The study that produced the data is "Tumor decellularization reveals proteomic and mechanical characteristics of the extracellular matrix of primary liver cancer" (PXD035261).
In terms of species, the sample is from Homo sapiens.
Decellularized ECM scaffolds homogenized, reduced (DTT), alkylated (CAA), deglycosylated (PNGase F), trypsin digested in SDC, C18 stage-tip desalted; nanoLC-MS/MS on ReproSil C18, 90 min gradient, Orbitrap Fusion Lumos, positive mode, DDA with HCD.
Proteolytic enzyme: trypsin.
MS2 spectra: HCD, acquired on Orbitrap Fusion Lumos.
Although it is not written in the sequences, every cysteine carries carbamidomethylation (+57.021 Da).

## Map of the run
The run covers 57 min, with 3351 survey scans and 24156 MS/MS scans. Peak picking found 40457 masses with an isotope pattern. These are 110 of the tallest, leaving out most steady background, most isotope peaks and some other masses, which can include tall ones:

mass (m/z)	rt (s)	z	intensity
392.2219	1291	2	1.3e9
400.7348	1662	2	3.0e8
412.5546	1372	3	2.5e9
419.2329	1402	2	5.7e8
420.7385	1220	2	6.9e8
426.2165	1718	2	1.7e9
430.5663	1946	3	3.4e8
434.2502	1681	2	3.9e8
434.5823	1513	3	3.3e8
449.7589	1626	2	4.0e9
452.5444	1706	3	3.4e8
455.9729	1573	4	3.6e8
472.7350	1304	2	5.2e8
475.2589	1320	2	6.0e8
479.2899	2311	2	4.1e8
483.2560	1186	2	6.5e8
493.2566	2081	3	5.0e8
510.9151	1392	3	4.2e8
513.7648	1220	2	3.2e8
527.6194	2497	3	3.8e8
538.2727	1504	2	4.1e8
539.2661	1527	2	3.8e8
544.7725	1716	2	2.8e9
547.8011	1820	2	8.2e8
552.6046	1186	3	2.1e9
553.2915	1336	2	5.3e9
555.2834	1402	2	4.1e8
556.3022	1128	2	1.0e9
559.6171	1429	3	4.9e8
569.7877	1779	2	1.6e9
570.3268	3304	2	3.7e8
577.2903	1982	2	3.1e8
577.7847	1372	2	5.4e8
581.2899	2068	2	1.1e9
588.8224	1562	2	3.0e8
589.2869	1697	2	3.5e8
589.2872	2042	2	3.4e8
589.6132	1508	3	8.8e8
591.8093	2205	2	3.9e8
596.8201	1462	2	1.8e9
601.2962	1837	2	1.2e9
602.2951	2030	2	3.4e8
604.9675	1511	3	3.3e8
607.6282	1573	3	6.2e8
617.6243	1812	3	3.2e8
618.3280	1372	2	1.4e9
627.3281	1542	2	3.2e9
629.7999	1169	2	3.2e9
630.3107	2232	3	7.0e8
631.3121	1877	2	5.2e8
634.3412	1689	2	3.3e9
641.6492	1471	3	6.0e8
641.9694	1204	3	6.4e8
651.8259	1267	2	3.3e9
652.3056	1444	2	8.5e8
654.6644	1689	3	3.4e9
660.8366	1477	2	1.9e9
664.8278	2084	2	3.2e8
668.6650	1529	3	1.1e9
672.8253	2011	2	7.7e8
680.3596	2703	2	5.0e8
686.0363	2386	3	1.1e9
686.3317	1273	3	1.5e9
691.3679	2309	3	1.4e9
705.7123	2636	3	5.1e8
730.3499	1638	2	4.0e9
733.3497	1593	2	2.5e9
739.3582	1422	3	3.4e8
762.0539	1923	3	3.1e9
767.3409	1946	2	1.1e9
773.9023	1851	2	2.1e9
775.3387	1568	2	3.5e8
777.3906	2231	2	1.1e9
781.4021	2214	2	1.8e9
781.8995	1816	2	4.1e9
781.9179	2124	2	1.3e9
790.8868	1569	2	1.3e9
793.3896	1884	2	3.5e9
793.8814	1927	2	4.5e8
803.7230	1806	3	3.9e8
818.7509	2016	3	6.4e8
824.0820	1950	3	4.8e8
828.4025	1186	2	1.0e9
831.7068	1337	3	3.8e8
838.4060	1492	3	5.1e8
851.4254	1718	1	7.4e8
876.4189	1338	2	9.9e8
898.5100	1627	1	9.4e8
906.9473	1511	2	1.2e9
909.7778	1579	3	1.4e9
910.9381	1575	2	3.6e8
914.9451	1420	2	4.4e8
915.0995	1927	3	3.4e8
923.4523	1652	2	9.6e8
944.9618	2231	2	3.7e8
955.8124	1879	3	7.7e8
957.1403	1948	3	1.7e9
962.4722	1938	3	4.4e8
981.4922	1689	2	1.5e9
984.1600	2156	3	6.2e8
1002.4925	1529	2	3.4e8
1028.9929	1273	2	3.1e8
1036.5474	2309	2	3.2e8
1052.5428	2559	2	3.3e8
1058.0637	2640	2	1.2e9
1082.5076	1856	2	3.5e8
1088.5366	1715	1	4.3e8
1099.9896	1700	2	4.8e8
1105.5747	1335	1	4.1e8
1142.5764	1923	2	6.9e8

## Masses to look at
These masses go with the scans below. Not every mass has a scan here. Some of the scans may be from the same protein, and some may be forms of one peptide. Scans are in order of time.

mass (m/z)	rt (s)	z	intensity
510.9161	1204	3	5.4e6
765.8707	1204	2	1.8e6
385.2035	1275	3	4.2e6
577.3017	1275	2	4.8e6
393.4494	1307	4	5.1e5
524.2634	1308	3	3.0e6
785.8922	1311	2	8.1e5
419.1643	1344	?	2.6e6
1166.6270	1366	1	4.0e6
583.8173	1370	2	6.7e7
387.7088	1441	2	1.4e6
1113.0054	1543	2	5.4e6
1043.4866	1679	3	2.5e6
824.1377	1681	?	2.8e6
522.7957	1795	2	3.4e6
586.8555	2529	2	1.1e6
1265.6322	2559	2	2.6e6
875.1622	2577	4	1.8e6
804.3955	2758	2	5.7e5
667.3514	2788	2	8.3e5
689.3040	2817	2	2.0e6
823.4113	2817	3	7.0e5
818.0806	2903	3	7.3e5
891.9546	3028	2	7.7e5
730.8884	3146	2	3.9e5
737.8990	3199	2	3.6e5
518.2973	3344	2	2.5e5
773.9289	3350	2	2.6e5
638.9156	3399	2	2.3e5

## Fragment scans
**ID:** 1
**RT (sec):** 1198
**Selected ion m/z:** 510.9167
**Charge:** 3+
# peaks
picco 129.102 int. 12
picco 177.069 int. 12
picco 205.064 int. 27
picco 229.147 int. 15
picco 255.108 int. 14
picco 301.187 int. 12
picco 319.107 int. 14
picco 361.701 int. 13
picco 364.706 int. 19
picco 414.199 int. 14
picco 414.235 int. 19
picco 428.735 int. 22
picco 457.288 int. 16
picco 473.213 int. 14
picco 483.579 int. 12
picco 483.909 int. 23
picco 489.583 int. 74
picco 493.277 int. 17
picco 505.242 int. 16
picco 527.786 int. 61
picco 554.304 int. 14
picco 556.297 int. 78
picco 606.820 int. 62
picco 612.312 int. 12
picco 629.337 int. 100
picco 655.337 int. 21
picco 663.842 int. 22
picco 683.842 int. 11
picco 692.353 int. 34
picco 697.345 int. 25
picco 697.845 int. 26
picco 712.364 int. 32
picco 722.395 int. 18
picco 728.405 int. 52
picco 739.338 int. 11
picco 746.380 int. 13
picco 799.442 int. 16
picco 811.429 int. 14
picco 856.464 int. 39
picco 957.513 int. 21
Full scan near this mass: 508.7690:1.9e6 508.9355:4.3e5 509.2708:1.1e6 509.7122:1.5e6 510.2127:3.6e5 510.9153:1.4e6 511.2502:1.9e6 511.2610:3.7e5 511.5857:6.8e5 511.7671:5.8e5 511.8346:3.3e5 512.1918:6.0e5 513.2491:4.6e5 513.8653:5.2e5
Sequence: M[Oxidation]GNTGPTGAVGDRGPK
ID confidence: high
Other possibilities: nothing close
From: Collagen alpha-2(IV) chain (COL4A2, P08572)
Peaks accounted for:
129.102: y1-H2O
177.069: a2
205.064: b2
229.147: y4²⁺
255.108: b3-CH4SO
301.187: y3
319.107: b3
364.706: y7²⁺
428.735: y9²⁺
457.288: y4
489.583: p-CH4SO³⁺
505.242: p-NH3³⁺
527.786: y11²⁺
554.304: y5-H2O
556.297: y12²⁺
606.820: y13²⁺
612.312: y6-NH3
629.337: y6
663.842: y14²⁺
683.842: y15-NH3²⁺
692.353: y15²⁺
728.405: y7
739.338: b9-CH4SO
799.442: y8
856.464: y9
957.513: y10

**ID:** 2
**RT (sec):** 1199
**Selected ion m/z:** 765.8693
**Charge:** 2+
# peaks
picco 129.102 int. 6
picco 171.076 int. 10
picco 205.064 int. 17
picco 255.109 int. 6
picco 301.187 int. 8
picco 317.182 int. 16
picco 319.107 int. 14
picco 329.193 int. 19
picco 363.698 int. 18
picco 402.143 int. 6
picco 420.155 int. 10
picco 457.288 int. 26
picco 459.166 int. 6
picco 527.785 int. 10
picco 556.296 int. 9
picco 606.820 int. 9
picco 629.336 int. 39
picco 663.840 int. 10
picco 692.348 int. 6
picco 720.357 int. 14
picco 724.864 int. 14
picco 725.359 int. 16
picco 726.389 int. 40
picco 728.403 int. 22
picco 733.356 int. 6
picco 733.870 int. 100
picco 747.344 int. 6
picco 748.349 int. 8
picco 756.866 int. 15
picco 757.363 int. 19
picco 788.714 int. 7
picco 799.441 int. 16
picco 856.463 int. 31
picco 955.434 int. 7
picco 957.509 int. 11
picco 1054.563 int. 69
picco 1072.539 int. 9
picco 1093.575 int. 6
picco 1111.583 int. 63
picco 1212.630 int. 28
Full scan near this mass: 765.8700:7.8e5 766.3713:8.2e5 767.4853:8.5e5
Same neutral mass as scan 1, at another charge and at about the same time. Recurring here: scan 1's y8, y9, y10, y11²⁺, y12²⁺, y13²⁺, y14²⁺ and y15²⁺.
Sequence: M[Oxidation]GNTGPTGAVGDRGPK
ID confidence: high
Other possibilities: nothing close
From: Collagen alpha-2(IV) chain (COL4A2, P08572)
Peaks accounted for:
129.102: y1-H2O
205.064: b2
255.109: b3-CH4SO
301.187: y3
319.107: b3
402.143: b4-H2O
420.155: b4
457.288: y4
459.166: b5-H2O
527.785: y11²⁺
556.296: y12²⁺
606.820: y13²⁺
629.336: y6
663.840: y14²⁺
692.348: y15²⁺
728.403: y7
733.870: p-CH4SO²⁺
756.866: p-H2O²⁺
757.363: p-NH3²⁺
799.441: y8
856.463: y9
957.509: y10
1054.563: y11
1093.575: y12-H2O
1111.583: y12
1212.630: y13

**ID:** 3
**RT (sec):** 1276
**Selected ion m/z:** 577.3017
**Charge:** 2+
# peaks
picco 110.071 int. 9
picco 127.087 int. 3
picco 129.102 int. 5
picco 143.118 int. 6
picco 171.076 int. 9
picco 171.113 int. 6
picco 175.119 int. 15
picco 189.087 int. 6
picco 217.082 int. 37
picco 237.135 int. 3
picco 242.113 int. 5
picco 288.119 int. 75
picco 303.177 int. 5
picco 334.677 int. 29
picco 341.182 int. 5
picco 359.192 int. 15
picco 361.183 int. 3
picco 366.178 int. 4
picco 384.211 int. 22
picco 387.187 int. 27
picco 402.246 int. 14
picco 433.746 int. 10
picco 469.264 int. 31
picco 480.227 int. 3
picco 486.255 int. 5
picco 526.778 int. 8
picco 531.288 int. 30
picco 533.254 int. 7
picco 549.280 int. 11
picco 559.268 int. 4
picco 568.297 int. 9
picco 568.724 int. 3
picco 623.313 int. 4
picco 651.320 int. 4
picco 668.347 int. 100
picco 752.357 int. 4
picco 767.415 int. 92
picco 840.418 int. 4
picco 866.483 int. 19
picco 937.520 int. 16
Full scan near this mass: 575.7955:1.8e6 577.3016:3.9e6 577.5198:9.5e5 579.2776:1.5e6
Sequence: TDAVVHEVQR
ID confidence: high
Other possibilities: nothing close
From: Cytochrome P450 2C9 (CYP2C9, P11712) (or a close relative)
Peaks accounted for:
110.071: imm H
143.118: int(AV-CO)
171.113: int(AV)
175.119: y1
189.087: a2
217.082: b2
237.135: int(VH)
288.119: b3
303.177: y2
334.677: y5²⁺
359.192: a4
366.178: int(VHE)
384.211: y6²⁺
387.187: b4
402.246: y3
433.746: y7²⁺
469.264: y8²⁺
486.255: b5
526.778: y9²⁺
531.288: y4
568.297: p-H2O²⁺
623.313: b6
651.320: y5-NH3
668.347: y5
752.357: b7
767.415: y6
866.483: y7
937.520: y8

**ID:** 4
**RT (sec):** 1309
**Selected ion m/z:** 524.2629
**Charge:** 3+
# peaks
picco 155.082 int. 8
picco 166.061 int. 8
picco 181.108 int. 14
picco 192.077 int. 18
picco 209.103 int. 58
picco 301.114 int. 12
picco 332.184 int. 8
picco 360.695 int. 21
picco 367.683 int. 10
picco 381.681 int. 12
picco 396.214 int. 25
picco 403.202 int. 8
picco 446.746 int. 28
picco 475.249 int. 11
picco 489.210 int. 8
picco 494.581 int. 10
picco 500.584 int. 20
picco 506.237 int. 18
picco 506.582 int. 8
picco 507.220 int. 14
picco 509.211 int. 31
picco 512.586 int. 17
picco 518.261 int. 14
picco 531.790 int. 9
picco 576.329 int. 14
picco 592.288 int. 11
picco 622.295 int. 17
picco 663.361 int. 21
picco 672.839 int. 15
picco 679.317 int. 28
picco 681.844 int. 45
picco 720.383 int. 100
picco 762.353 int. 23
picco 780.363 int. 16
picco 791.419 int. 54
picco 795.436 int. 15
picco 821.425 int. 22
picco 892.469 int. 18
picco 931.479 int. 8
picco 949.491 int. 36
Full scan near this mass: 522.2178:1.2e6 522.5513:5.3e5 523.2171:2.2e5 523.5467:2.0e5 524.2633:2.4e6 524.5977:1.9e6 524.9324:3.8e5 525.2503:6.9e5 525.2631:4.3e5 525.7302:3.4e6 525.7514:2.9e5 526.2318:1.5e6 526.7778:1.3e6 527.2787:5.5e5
Sequence: AHGQDLGTAGSCLRK
ID confidence: high
Other possibilities: nothing close
From: Collagen alpha-1(IV) chain (COL4A1, P02462)
Peaks accounted for:
181.108: a2
209.103: b2
301.114: int(GQD)
332.184: y5²⁺
360.695: y6²⁺
381.681: b8-H2O²⁺
396.214: y7²⁺
475.249: y9²⁺
500.584: y14³⁺
509.211: b5
518.261: p-H2O³⁺
531.790: y10²⁺
576.329: y4
622.295: b6
663.361: y5
672.839: y13-H2O²⁺
679.317: b7
681.844: y13²⁺
720.383: y6
762.353: b8-H2O
780.363: b8
791.419: y7
892.469: y8
931.479: y9-H2O
949.491: y9

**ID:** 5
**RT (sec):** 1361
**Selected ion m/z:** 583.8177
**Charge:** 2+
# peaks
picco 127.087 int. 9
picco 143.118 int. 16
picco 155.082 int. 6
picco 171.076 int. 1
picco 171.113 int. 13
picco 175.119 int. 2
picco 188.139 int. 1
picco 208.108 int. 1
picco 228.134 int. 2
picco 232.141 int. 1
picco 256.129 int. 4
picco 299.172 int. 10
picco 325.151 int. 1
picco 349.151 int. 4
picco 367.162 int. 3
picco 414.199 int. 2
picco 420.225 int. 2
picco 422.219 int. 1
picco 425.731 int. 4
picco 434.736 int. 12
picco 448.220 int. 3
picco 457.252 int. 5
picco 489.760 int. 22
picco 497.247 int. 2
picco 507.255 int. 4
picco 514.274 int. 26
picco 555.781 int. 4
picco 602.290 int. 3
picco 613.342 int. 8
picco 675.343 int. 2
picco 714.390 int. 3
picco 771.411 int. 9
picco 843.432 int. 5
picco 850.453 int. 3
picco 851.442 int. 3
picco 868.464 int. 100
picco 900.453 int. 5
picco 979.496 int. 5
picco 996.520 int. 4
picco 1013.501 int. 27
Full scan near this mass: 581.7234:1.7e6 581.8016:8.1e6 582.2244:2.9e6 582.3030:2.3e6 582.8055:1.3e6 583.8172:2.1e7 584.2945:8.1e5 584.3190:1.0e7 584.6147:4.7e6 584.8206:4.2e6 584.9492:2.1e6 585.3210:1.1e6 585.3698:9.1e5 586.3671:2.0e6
Sequence: AVQPGTVGPQGR
ID confidence: high
Other possibilities: nothing close
From: Collagen alpha-2(IV) chain (COL4A2, P08572)
Peaks accounted for:
127.087: int(PG-CO)
143.118: a2
155.082: int(PG)
171.113: b2
175.119: y1
228.134: int(VQ)
232.141: y2
256.129: int(PGT)
299.172: b3
425.731: y9-H2O²⁺
434.736: y9²⁺
457.252: y4
489.760: y10-H2O²⁺
497.247: y5-NH3
514.274: y5
613.342: y6
714.390: y7
771.411: y8
850.453: y9-H2O
851.442: y9-NH3
868.464: y9
979.496: y10-NH3
996.520: y10

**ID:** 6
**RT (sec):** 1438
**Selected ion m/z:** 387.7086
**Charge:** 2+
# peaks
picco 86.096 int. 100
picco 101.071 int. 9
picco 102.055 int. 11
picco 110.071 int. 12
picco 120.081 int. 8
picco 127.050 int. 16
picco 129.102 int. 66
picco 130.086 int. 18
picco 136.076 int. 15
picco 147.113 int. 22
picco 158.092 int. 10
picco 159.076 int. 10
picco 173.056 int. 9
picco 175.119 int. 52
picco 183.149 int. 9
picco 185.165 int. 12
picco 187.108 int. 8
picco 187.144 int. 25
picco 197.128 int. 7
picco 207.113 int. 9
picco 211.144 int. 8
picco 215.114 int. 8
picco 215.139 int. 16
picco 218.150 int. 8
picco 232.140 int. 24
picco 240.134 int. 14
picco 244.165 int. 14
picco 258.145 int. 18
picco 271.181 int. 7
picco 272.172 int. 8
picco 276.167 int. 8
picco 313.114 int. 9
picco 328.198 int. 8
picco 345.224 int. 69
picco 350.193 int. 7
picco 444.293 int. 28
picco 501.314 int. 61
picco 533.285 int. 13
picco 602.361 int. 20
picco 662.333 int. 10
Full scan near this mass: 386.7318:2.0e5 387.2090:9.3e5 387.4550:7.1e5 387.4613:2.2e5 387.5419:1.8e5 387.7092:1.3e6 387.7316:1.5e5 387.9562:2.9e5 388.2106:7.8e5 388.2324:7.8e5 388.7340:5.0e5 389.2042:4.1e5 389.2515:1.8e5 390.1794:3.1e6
Sequence: GDTGVLGR
ID confidence: high
Other possibilities: nothing close
From: Complement component C8 gamma chain (C8G, P07360)
Peaks accounted for:
86.096: imm L/I
158.092: y1-NH3
159.076: int(TG)
173.056: b2
175.119: y1
215.114: y2-NH3
232.140: y2
240.134: int(TGV-H2O)
258.145: int(TGV)
313.114: b4-H2O
328.198: y3-NH3
345.224: y3
350.193: y7-H2O²⁺
444.293: y4
501.314: y5
602.361: y6

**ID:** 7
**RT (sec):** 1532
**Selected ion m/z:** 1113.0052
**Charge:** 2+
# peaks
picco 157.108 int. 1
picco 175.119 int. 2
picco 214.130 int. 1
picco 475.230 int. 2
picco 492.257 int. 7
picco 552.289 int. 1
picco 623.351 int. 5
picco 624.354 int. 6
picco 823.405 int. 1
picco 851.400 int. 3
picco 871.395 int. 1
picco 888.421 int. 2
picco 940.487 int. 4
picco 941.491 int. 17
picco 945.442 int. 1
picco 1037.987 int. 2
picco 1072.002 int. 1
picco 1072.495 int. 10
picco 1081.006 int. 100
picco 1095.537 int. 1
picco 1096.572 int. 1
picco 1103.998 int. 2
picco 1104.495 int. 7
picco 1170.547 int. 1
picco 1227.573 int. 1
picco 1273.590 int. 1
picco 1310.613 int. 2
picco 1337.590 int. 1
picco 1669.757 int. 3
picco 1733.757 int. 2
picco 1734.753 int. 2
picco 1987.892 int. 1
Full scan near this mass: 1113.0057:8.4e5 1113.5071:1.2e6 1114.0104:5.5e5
Sequence: RGPP[Oxidation]GAP[Oxidation]GEM[Oxidation]GPQGPP[Oxidation]GEP[Oxidation]GFR
ID confidence: very low
Other possibilities: nothing close
From: Collagen alpha-2(IV) chain (COL4A2, P08572), if the peptide is right
Peaks accounted for:
157.108: y1-H2O
175.119: y1
214.130: b2
475.230: y4-NH3
492.257: y4
552.289: b6
823.405: a9
851.400: b9
871.395: y8-NH3
888.421: y8
945.442: y9
1081.006: p-CH4SO²⁺
1103.998: p-H2O²⁺
1104.495: p-NH3²⁺
1170.547: y11
1227.573: y12
1273.590: b14-CH4SO
1310.613: y13-CH4SO
1337.590: b14
1669.757: b18-CH4SO
1733.757: b18
1734.753: b18 13C

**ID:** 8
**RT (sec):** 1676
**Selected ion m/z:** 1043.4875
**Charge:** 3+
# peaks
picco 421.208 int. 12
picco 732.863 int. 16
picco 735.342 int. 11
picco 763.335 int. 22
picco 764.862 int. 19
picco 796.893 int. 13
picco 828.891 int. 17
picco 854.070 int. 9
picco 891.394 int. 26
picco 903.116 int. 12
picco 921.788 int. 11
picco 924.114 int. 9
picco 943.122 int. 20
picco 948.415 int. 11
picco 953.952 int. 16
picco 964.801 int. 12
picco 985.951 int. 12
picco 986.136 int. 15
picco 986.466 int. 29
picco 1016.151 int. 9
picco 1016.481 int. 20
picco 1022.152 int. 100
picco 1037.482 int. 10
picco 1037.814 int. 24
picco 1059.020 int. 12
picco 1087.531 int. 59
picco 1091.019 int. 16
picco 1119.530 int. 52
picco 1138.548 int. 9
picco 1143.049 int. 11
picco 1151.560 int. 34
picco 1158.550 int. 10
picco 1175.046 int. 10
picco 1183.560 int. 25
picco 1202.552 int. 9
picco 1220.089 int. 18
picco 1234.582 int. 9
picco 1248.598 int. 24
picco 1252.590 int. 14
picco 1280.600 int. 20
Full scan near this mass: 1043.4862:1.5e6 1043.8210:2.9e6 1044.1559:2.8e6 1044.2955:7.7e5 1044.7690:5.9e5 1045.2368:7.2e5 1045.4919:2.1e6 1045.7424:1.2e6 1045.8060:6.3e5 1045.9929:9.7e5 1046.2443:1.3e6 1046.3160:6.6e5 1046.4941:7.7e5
Sequence: GDEGPIGHQGPIGQEGAP[Oxidation]GRP[Oxidation]GSP[Oxidation]GLP[Oxidation]GM[Oxidation]P[Oxidation]GR
ID confidence: very low
Other possibilities: nothing close
From: Collagen alpha-2(IV) chain (COL4A2, P08572), if the peptide is right
Peaks accounted for:
732.863: y15-CH4SO²⁺
735.342: a8
763.335: b8
764.862: y15²⁺
796.893: y17-CH4SO²⁺
828.891: y17²⁺
891.394: b9
943.122: y29³⁺
948.415: b10
953.952: y20-CH4SO²⁺
985.951: y20²⁺
986.136: y30³⁺
986.466: y30³⁺ 13C
1022.152: p-CH4SO³⁺
1037.482: p-H2O³⁺
1037.814: p-NH3³⁺
1059.020: y22-CH4SO²⁺
1087.531: y23-CH4SO²⁺
1091.019: y22²⁺
1119.530: y23²⁺
1138.548: y12-CH4SO
1151.560: y24-CH4SO²⁺
1158.550: b12
1175.046: y24-NH3²⁺
1183.560: y24²⁺
1202.552: y12
1248.598: y26-CH4SO²⁺
1280.600: y26²⁺

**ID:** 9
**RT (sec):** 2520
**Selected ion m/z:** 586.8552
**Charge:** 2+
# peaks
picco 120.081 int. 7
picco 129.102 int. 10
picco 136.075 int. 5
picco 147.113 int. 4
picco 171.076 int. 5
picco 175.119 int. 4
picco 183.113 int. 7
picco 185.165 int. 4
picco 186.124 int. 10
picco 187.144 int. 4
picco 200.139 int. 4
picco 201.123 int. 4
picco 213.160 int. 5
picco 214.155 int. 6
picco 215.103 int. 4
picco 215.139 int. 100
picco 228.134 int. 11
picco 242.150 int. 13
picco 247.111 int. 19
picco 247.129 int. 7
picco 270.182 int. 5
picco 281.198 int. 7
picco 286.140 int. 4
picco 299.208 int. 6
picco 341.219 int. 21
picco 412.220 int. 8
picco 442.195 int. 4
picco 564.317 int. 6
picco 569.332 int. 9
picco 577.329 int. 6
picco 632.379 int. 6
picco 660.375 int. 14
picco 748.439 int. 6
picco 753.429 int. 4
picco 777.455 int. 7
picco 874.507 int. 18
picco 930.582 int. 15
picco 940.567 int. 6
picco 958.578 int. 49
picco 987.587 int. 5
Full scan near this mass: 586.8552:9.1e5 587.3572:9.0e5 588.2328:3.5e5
Sequence: GKLPPGPTPLPV
ID confidence: fairly high
Other possibilities: nothing close
From: Cytochrome P450 2C9 (CYP2C9, P11712) (or a close relative)
Peaks accounted for:
186.124: b2
215.139: y2
281.198: b3-H2O
299.208: b3
748.439: b8
777.455: y8
874.507: y9
930.582: a10
940.567: b10-H2O
958.578: b10
987.587: y10

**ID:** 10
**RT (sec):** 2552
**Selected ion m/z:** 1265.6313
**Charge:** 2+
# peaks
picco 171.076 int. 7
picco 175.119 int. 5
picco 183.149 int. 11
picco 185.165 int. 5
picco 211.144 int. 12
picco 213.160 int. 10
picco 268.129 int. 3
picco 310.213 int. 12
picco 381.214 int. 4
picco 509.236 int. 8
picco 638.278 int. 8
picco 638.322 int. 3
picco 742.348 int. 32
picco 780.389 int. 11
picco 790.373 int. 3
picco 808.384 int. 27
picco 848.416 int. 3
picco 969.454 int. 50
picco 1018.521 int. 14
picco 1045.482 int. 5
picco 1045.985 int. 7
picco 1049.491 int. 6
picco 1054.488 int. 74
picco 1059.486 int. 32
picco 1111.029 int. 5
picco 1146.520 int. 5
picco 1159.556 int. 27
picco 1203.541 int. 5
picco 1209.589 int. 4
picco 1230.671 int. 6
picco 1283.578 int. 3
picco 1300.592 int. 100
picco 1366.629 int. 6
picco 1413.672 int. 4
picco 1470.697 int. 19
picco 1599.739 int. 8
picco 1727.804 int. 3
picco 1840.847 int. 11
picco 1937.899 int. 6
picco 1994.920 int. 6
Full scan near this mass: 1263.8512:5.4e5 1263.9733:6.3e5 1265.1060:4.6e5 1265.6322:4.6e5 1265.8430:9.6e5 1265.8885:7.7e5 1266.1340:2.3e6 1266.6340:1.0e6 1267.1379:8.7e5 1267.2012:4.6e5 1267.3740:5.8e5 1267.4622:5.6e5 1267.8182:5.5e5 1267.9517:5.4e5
Sequence: IVPLP[Oxidation]GPP[Oxidation]GAEGLPGSP[Oxidation]GFP[Oxidation]GPQGDR
ID confidence: medium
Other possibilities: nothing close
From: Collagen alpha-1(IV) chain (COL4A1, P02462), if the peptide is right
Peaks accounted for:
171.076: int(P[Oxidation]G)
175.119: y1
183.149: int(PL-CO)
185.165: a2
211.144: int(PL)
213.160: b2
268.129: int(P[Oxidation]GP)
310.213: b3
381.214: int(PLP[Oxidation]G)
509.236: int(P[Oxidation]GPP[Oxidation]GA)
742.348: y7
969.454: y20²⁺
1045.482: y22-H2O²⁺
1045.985: y22-H2O²⁺ 13C
1054.488: y22²⁺
1059.486: y10
1111.029: y23²⁺
1146.520: y11
1159.556: y24²⁺
1203.541: y12
1230.671: b13
1300.592: y13
1413.672: y14
1470.697: y15
1599.739: y16
1727.804: y18
1840.847: y19
1937.899: y20
1994.920: y21

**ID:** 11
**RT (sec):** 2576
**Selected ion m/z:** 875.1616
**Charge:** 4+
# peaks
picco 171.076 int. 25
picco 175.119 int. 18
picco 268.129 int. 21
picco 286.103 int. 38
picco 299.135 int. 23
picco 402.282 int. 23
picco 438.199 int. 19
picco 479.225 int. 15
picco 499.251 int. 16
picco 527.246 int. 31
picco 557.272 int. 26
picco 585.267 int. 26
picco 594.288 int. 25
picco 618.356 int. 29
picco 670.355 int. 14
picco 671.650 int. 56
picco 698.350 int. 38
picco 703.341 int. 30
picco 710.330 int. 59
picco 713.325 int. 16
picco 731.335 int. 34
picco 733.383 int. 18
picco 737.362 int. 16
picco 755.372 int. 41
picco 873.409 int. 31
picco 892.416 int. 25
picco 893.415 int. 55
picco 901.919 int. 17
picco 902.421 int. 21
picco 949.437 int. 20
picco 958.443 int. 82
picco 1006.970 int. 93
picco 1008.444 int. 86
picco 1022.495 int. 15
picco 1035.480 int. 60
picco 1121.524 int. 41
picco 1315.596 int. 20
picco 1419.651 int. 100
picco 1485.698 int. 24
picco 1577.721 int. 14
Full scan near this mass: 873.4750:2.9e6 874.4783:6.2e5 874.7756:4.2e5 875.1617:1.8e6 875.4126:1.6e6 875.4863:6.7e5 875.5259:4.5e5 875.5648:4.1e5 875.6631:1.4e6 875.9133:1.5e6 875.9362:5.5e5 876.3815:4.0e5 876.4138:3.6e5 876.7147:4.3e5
Sequence: GFP[Oxidation]GDAGLP[Oxidation]GPP[Oxidation]GFLGPP[Oxidation]GPAGTP[Oxidation]GQIDCDTDVKR
ID confidence: very low
Other possibilities: nothing close
From: Collagen alpha-2(IV) chain (COL4A2, P08572), if the peptide is right
Peaks accounted for:
171.076: int(P[Oxidation]G)
175.119: y1
268.129: int(P[Oxidation]GP)
286.103: int(P[Oxidation]GD)
299.135: int(P[Oxidation]GQ)
402.282: y3
438.199: int(P[Oxidation]GPP[Oxidation]G)
527.246: int(P[Oxidation]GQID)
585.267: int(P[Oxidation]GPP[Oxidation]GF)
618.356: y5
671.650: y19³⁺
703.341: a8
710.330: y12²⁺
713.325: b8-H2O
731.335: b8
733.383: y6
873.409: y16²⁺
893.415: y7
901.919: y17²⁺
902.421: y17²⁺ 13C
949.437: y18-H2O²⁺
958.443: y18²⁺
1006.970: y19²⁺
1008.444: y8
1035.480: y20²⁺
1121.524: y9
1315.596: b14
1419.651: y12
1485.698: b16
1577.721: y14

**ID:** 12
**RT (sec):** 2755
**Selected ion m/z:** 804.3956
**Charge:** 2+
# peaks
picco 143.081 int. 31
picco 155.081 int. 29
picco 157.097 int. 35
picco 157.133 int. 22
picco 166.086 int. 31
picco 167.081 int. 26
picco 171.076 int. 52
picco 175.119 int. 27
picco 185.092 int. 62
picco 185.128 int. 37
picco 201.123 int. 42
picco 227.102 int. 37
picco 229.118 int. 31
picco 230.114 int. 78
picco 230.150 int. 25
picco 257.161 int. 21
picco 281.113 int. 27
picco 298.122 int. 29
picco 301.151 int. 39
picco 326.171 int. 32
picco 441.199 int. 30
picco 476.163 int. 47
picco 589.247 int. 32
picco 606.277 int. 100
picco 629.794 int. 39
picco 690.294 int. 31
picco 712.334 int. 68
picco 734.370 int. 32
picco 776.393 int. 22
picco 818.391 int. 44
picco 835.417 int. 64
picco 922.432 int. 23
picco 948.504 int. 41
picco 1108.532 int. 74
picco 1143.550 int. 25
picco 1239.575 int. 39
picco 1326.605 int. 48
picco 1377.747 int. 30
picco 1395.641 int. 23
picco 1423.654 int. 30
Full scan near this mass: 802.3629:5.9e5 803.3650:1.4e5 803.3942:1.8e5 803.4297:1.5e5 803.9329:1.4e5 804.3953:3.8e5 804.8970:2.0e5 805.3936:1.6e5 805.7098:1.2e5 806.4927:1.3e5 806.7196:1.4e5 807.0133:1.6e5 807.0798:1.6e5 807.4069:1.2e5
Sequence: IAPSMCITKPEVDF
ID confidence: high
Other possibilities: nothing close
From: Alanine--glyoxylate aminotransferase 2, mitochondrial (AGXT2, Q9BYV1)
Peaks accounted for:
157.097: int(PS-CO)
157.133: a2
166.086: y1
167.081: int(PS-H2O)
185.092: int(PS)
185.128: b2
201.123: int(EV-CO)
227.102: int(PE)
229.118: int(EV)
230.150: int(TK)
281.113: y2
326.171: int(PEV)
441.199: int(PEVD)
476.163: int(PSMC)
589.247: int(PSMCI)
606.277: y5
690.294: int(PSMCIT)
712.334: y12²⁺
734.370: y6
818.391: y7-NH3
835.417: y7
948.504: y8
1108.532: y9
1239.575: y10
1326.605: y11
1423.654: y12

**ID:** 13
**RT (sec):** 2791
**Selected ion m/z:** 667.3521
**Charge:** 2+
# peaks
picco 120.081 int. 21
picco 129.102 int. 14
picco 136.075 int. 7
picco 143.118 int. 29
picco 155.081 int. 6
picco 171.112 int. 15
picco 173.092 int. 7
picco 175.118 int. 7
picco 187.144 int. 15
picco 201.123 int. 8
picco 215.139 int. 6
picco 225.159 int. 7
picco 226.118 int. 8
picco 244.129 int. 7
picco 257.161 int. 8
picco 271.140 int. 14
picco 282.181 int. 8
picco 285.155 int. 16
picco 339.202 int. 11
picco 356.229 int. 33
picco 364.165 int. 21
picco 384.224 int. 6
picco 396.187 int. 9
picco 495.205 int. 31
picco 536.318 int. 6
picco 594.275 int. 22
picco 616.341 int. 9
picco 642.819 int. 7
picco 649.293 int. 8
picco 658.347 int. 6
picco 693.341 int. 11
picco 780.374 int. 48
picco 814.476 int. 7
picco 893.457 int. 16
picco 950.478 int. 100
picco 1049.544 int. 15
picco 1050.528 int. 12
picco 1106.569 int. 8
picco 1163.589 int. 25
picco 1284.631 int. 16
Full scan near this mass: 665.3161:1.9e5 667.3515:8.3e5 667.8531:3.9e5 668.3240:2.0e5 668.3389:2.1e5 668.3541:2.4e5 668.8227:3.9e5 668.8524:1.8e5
Sequence: GLGGVGLSVVMGCK
ID confidence: high
Other possibilities: nothing close
From: Alcohol dehydrogenase 1C (ADH1C, P00326) (or a close relative)
Peaks accounted for:
129.102: y1-H2O
143.118: a2
171.112: b2
201.123: int(LS)
257.161: a4
271.140: int(GGVG)
285.155: b4
356.229: a5
364.165: y3
384.224: b5
495.205: y4
536.318: b7-H2O
594.275: y5
658.347: p-H2O²⁺
693.341: y6
780.374: y7
893.457: y8
950.478: y9
1049.544: y10
1106.569: y11
1163.589: y12

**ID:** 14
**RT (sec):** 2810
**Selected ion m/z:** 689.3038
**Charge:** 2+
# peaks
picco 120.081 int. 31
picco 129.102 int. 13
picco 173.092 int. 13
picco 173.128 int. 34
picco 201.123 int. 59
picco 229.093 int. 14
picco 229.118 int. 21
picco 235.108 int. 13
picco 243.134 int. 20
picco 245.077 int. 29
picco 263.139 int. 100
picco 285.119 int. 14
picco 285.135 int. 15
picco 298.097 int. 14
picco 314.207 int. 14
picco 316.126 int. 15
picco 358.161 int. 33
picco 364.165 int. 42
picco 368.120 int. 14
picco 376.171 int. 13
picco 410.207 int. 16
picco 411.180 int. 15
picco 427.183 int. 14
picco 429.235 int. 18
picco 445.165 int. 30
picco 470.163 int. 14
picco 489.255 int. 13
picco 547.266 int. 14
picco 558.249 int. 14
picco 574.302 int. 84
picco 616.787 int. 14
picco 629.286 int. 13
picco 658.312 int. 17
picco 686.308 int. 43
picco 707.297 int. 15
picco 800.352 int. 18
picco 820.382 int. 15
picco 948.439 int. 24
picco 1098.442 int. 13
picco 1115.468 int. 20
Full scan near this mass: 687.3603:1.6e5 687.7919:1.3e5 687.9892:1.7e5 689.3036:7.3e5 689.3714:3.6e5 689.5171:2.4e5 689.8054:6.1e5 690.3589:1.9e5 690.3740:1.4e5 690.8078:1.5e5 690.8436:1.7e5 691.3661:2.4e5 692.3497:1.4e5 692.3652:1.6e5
Sequence: GGNSNGALCHFPF
ID confidence: high
Other possibilities: nothing close
From: Fibronectin (FN1, P02751)
Peaks accounted for:
120.081: imm F
229.093: b3
263.139: y2
316.126: b4
410.207: y3
411.180: int(LCH)
445.165: int(CHF)
470.163: b6-NH3
547.266: y4
558.249: int(LCHF)
707.297: y5
820.382: y6
948.439: y8
1098.442: b11-NH3
1115.468: b11

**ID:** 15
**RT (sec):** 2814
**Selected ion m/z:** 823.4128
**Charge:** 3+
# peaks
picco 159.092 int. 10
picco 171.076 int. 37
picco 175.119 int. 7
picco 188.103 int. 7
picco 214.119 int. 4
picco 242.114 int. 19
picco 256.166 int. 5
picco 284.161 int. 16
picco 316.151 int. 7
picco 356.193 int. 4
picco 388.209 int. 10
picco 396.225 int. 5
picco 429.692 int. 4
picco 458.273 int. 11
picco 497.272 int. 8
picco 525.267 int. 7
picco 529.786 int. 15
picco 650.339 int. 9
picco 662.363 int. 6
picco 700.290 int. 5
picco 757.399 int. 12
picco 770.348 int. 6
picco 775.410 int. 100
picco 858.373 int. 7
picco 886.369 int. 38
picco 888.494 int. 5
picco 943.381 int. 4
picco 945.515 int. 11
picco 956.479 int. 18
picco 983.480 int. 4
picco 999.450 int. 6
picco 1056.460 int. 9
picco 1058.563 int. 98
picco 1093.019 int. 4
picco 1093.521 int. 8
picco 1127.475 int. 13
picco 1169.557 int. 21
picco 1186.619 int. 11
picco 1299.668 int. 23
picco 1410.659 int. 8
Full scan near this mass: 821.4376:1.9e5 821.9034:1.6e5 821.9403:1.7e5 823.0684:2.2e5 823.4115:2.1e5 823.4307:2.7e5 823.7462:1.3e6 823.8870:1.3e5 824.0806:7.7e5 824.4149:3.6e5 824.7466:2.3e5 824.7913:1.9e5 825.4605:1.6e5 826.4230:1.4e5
Sequence: IGLP[Oxidation]GGKGDDGWP[Oxidation]GAP[Oxidation]GLP[Oxidation]GFP[Oxidation]GLR
ID confidence: very low
Other possibilities: nothing close
From: Collagen alpha-2(IV) chain (COL4A2, P08572), if the peptide is right
Peaks accounted for:
159.092: imm W
171.076: int(P[Oxidation]G)
175.119: y1
242.114: int(P[Oxidation]GA)
284.161: int(GLP[Oxidation])
356.193: int(P[Oxidation]GGK)
388.209: y7²⁺
458.273: y4
525.267: int(P[Oxidation]GAP[Oxidation]GL)
529.786: y10²⁺
650.339: y13²⁺
662.363: y6
775.410: y7
888.494: y8
945.515: y9
983.480: b11
1058.563: y10
1093.019: y22²⁺
1093.521: y22²⁺ 13C
1169.557: b12
1186.619: y12
1299.668: y13
1410.659: b15

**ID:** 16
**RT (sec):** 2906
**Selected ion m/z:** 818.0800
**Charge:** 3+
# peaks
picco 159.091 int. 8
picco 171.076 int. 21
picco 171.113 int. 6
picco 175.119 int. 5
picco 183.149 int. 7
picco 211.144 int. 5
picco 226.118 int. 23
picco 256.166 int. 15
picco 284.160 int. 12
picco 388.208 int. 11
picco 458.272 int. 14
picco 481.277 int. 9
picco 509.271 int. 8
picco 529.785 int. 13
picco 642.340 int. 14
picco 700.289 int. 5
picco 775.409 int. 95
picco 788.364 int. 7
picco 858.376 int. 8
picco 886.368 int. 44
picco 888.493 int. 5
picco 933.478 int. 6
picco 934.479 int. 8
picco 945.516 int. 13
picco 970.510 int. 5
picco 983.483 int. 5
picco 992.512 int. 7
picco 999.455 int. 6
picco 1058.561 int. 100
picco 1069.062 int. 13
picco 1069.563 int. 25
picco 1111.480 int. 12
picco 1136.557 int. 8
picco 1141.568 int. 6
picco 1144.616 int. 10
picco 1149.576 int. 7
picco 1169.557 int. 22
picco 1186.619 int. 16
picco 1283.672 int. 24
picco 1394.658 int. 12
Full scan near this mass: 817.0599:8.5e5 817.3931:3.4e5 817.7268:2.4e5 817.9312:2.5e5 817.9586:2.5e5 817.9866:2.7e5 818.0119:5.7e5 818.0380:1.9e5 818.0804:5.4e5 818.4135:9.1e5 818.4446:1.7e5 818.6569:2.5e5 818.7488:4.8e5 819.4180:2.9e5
Sequence: IGLP[Oxidation]GGKGDDGWPGAP[Oxidation]GLP[Oxidation]GFP[Oxidation]GLR
ID confidence: very low
Other possibilities: nothing close
From: Collagen alpha-2(IV) chain (COL4A2, P08572), if the peptide is right
Peaks accounted for:
159.091: imm W
171.076: int(P[Oxidation]G)
171.113: b2
175.119: y1
226.118: int(PGA)
284.160: int(GLP[Oxidation])
388.208: y7²⁺
458.272: y4
509.271: int(PGAP[Oxidation]GL)
529.785: y10²⁺
642.340: y13²⁺
775.409: y7
888.493: y8
945.516: y9
983.483: b11
1058.561: y10
1141.568: y23²⁺
1169.557: b12
1186.619: y12
1283.672: y13
1394.658: b15

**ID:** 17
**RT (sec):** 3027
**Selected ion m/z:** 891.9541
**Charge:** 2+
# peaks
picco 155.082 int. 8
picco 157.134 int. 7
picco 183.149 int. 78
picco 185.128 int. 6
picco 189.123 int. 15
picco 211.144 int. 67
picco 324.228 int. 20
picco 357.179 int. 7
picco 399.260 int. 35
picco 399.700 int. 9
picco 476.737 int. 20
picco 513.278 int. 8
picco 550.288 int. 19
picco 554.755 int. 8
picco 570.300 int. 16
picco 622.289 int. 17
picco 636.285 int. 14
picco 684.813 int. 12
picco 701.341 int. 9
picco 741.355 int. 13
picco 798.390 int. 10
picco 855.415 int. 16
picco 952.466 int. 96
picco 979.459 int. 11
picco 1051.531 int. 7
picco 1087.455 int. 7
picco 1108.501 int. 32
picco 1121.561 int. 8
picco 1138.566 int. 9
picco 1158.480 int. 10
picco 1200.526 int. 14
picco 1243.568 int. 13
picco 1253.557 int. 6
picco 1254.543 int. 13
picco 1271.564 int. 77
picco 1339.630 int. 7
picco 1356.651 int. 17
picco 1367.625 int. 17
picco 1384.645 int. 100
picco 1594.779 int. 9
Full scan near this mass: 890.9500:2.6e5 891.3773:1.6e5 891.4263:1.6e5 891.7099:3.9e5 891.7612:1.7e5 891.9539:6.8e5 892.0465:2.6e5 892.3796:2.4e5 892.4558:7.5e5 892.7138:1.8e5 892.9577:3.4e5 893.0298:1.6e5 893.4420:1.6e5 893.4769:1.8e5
Sequence: IANDNSLNHEYLPILG
ID confidence: fairly high
Other possibilities: nothing close
From: Aspartate aminotransferase, cytoplasmic (GOT1, P17174)
Peaks accounted for:
157.134: a2
183.149: int(LP-CO)
185.128: b2
189.123: y2
211.144: int(LP)
324.228: int(LPI)
399.260: y4
554.755: b10²⁺
636.285: b11²⁺
741.355: b13²⁺
979.459: b9
1108.501: b10
1243.568: a11
1253.557: b11-H2O
1254.543: b11-NH3
1271.564: b11
1356.651: a12
1367.625: b12-NH3
1384.645: b12
1594.779: b14

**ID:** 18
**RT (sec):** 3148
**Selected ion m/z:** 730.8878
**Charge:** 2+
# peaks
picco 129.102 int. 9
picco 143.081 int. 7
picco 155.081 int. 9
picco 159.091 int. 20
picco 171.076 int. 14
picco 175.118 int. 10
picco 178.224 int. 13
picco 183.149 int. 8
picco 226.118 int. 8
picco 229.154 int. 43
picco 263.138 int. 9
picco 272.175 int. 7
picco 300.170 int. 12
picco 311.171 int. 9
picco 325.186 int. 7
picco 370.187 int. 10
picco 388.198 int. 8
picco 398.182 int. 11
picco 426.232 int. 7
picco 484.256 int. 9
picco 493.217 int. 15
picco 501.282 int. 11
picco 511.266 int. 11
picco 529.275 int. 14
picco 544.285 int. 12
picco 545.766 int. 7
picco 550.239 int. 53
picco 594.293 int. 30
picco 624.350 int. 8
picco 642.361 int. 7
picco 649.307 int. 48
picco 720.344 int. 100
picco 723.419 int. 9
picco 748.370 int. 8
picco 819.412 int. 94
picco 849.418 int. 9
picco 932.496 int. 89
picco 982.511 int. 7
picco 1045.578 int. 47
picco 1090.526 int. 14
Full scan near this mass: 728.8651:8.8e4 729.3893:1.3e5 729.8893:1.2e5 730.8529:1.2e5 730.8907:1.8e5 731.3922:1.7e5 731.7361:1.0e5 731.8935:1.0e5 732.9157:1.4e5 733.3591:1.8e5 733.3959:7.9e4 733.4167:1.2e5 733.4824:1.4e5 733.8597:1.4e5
Sequence: AGTWLLVAVGSACR
ID confidence: high
Other possibilities: nothing close
From: Complement component C8 gamma chain (C8G, P07360)
Peaks accounted for:
159.091: imm W
175.118: y1
272.175: int(WL-CO)
300.170: int(WL)
398.182: b4-H2O
493.217: y4
501.282: a5
511.266: b5-H2O
529.275: b5
550.239: y5
624.350: b6-H2O
642.361: b6
649.307: y6
720.344: y7
723.419: b7-H2O
819.412: y8
932.496: y9
1045.578: y10

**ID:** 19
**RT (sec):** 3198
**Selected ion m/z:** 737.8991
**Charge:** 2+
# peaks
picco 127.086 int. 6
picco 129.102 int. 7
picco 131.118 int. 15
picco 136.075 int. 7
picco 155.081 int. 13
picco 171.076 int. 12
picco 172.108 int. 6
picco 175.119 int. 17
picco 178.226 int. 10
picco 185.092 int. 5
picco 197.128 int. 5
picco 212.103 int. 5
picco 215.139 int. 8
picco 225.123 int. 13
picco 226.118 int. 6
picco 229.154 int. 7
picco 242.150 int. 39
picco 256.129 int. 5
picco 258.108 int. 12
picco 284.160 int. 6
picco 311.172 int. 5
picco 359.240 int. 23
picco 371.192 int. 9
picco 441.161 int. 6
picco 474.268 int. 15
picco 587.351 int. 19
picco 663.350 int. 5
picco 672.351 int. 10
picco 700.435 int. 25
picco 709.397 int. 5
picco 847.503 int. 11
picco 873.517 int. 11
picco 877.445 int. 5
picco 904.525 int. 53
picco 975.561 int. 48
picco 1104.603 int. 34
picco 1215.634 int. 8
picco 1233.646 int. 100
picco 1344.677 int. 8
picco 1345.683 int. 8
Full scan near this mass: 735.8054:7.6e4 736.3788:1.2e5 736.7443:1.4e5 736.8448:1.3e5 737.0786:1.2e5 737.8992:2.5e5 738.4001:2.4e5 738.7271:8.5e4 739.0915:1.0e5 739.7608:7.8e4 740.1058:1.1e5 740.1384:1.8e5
Sequence: IQEEAGFLIDALR
ID confidence: high
Other possibilities: nothing close
From: Cytochrome P450 2A6 (CYP2A6, P11509) (or a close relative)
Peaks accounted for:
175.119: y1
225.123: b2-NH3
242.150: b2
258.108: int(QE)
359.240: y3
371.192: b3
474.268: y4
587.351: y5
672.351: y12-H2O²⁺
700.435: y6
847.503: y7
904.525: y8
975.561: y9
1104.603: y10
1215.634: y11-H2O
1233.646: y11
1344.677: y12-NH3
1345.683: y12-NH3 13C

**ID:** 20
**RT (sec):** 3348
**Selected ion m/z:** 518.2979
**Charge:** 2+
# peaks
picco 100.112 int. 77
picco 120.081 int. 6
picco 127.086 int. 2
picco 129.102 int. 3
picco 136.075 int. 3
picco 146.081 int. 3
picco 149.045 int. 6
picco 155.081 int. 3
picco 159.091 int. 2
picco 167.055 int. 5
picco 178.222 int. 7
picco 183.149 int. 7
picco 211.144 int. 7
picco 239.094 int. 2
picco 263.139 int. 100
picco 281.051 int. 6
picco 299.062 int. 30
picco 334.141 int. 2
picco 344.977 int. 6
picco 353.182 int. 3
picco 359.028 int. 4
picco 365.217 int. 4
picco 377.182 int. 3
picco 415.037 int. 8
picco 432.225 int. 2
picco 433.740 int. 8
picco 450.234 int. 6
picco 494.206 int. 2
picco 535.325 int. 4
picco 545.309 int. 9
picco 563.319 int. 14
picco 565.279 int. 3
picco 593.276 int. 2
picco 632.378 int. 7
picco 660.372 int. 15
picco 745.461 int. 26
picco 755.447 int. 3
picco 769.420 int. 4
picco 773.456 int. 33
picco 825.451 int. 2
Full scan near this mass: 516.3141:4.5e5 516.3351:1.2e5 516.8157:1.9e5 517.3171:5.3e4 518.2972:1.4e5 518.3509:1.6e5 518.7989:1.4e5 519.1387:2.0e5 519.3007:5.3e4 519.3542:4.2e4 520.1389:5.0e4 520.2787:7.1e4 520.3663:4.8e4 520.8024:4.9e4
Sequence: LPPGPTPLPF
ID confidence: high
Other possibilities: nothing close
From: Cytochrome P450 2A6 (CYP2A6, P11509) (or a close relative)
Peaks accounted for:
120.081: imm F
127.086: int(PG-CO)
155.081: int(PG)
183.149: a2
211.144: b2
263.139: y2
353.182: int(PGPT)
365.217: b4
450.234: int(PPGPT)
535.325: a6
545.309: b6-H2O
563.319: b6
632.378: a7
660.372: b7
745.461: a8
755.447: b8-H2O
773.456: b8
825.451: y8

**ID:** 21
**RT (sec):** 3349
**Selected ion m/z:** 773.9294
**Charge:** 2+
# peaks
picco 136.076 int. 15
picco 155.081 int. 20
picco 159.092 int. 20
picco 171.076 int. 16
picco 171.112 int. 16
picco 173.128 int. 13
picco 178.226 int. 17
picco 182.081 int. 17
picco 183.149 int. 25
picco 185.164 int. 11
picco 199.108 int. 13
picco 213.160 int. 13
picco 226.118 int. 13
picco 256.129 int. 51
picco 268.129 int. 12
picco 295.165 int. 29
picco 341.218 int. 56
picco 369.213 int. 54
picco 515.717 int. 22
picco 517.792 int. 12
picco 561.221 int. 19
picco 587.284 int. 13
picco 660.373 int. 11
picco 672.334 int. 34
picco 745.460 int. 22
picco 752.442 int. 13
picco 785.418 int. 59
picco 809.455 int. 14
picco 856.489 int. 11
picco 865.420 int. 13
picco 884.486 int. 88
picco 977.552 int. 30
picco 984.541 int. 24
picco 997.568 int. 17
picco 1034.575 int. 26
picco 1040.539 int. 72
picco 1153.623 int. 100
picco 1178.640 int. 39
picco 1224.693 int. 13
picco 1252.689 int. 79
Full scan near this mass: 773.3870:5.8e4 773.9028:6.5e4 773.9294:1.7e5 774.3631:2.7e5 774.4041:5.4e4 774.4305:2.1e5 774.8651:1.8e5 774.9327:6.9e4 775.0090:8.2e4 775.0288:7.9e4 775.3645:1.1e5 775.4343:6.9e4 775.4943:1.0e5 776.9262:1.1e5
Sequence: TGPLPPGPPPEIVIY
ID confidence: high
Other possibilities: nothing close
From: Prostaglandin reductase 1 (PTGR1, Q14914)
Peaks accounted for:
136.076: imm Y
155.081: int(GP)
182.081: y1
185.164: int(IV-CO)
213.160: int(IV)
256.129: b3
295.165: y2
341.218: a4
369.213: b4
984.541: y9
1040.539: b11
1153.623: b12
1178.640: y11
1224.693: a13
1252.689: b13

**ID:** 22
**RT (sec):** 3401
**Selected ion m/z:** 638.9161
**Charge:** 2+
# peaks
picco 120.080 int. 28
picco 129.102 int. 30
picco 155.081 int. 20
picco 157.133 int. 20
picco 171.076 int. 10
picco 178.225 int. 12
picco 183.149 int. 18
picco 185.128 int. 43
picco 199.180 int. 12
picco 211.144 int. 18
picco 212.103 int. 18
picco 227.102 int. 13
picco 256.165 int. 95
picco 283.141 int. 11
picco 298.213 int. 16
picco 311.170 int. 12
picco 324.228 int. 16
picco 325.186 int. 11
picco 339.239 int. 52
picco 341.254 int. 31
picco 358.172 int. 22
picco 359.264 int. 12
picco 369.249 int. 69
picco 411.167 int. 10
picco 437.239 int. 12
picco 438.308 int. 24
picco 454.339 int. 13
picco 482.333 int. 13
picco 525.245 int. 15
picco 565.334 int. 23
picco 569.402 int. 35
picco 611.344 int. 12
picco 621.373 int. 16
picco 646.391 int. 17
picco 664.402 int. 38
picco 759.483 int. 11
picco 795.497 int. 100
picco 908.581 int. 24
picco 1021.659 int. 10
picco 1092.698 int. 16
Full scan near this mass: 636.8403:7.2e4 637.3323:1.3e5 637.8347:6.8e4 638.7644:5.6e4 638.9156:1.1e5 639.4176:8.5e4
Sequence: LAALLPEPLKVI
ID confidence: high
Other possibilities: nothing close
From: Alanine--glyoxylate aminotransferase 2, mitochondrial (AGXT2, Q9BYV1)
Peaks accounted for:
157.133: a2
183.149: int(LP-CO)
185.128: b2
211.144: int(LP)
227.102: int(PE)
256.165: b3
298.213: int(ALL)
324.228: int(LLP)
339.239: int(PLK)
341.254: y3-H2O
359.264: y3
369.249: b4
437.239: int(LPEP)
438.308: int(PLKV)
454.339: y4-H2O
482.333: b5
565.334: int(PEPLK)
569.402: y5
664.402: int(PEPLKV)
795.497: y7
908.581: y8
1021.659: y9
1092.698: y10

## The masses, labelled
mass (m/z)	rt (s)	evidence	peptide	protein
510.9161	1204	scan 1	M[Oxidation]GNTGPTGAVGDRGPK	COL4A2
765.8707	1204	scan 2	M[Oxidation]GNTGPTGAVGDRGPK	COL4A2
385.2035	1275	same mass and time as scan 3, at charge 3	TDAVVHEVQR	CYP2C9 (or a close relative)
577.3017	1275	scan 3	TDAVVHEVQR	CYP2C9 (or a close relative)
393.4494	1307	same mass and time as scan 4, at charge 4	AHGQDLGTAGSCLRK	COL4A1
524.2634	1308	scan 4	AHGQDLGTAGSCLRK	COL4A1
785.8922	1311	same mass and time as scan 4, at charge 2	AHGQDLGTAGSCLRK	COL4A1
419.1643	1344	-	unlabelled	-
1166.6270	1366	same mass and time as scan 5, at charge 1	AVQPGTVGPQGR	COL4A2
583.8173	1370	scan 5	AVQPGTVGPQGR	COL4A2
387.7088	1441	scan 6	GDTGVLGR	C8G
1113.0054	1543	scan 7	RGPP[Oxidation]GAP[Oxidation]GEM[Oxidation]GPQGPP[Oxidation]GEP[Oxidation]GFR (only a guess)	COL4A2, if the peptide is right
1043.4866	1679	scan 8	GDEGPIGHQGPIGQEGAP[Oxidation]GRP[Oxidation]GSP[Oxidation]GLP[Oxidation]GM[Oxidation]P[Oxidation]GR (only a guess)	COL4A2, if the peptide is right
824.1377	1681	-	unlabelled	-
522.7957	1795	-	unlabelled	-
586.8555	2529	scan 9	GKLPPGPTPLPV	CYP2C9 (or a close relative)
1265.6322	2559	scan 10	IVPLP[Oxidation]GPP[Oxidation]GAEGLPGSP[Oxidation]GFP[Oxidation]GPQGDR (uncertain)	COL4A1, if the peptide is right
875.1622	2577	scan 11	GFP[Oxidation]GDAGLP[Oxidation]GPP[Oxidation]GFLGPP[Oxidation]GPAGTP[Oxidation]GQIDCDTDVKR (only a guess)	COL4A2, if the peptide is right
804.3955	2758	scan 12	IAPSMCITKPEVDF	AGXT2
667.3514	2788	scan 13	GLGGVGLSVVMGCK	ADH1C (or a close relative)
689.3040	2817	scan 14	GGNSNGALCHFPF	FN1
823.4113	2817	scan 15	IGLP[Oxidation]GGKGDDGWP[Oxidation]GAP[Oxidation]GLP[Oxidation]GFP[Oxidation]GLR (only a guess)	COL4A2, if the peptide is right
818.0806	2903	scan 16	IGLP[Oxidation]GGKGDDGWPGAP[Oxidation]GLP[Oxidation]GFP[Oxidation]GLR (only a guess)	COL4A2, if the peptide is right
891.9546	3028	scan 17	IANDNSLNHEYLPILG	GOT1
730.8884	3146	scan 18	AGTWLLVAVGSACR	C8G
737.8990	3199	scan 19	IQEEAGFLIDALR	CYP2A6 (or a close relative)
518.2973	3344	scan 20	LPPGPTPLPF	CYP2A6 (or a close relative)
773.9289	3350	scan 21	TGPLPPGPPPEIVIY	PTGR1
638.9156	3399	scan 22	LAALLPEPLKVI	AGXT2

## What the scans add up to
- Scans 1, 2 and 5: 2 peptides of Collagen alpha-2(IV) chain (COL4A2, P08572). These scans cover residues 1355-1370 and 1398-1409 of its 1712 residues. Scans 7, 8, 11, 15 and 16 may belong here too.
- Scans 3 and 9: 2 peptides of Cytochrome P450 2C9 (CYP2C9, P11712). These scans cover residues 27-38 and 348-357 of its 490 residues. Each could also come from a close relative.
- Scans 6 and 18: 2 peptides of Complement component C8 gamma chain (C8G, P07360). These scans cover residues 48-61 and 104-111 of its 202 residues.
- Scans 12 and 22: 2 peptides of Alanine--glyoxylate aminotransferase 2, mitochondrial (AGXT2, Q9BYV1). These scans cover residues 153-164 and 483-496 of its 514 residues.
- Scans 19 and 20: 2 peptides of Cytochrome P450 2A6 (CYP2A6, P11509). These scans cover residues 33-42 and 149-161 of its 494 residues. Each could also come from a close relative.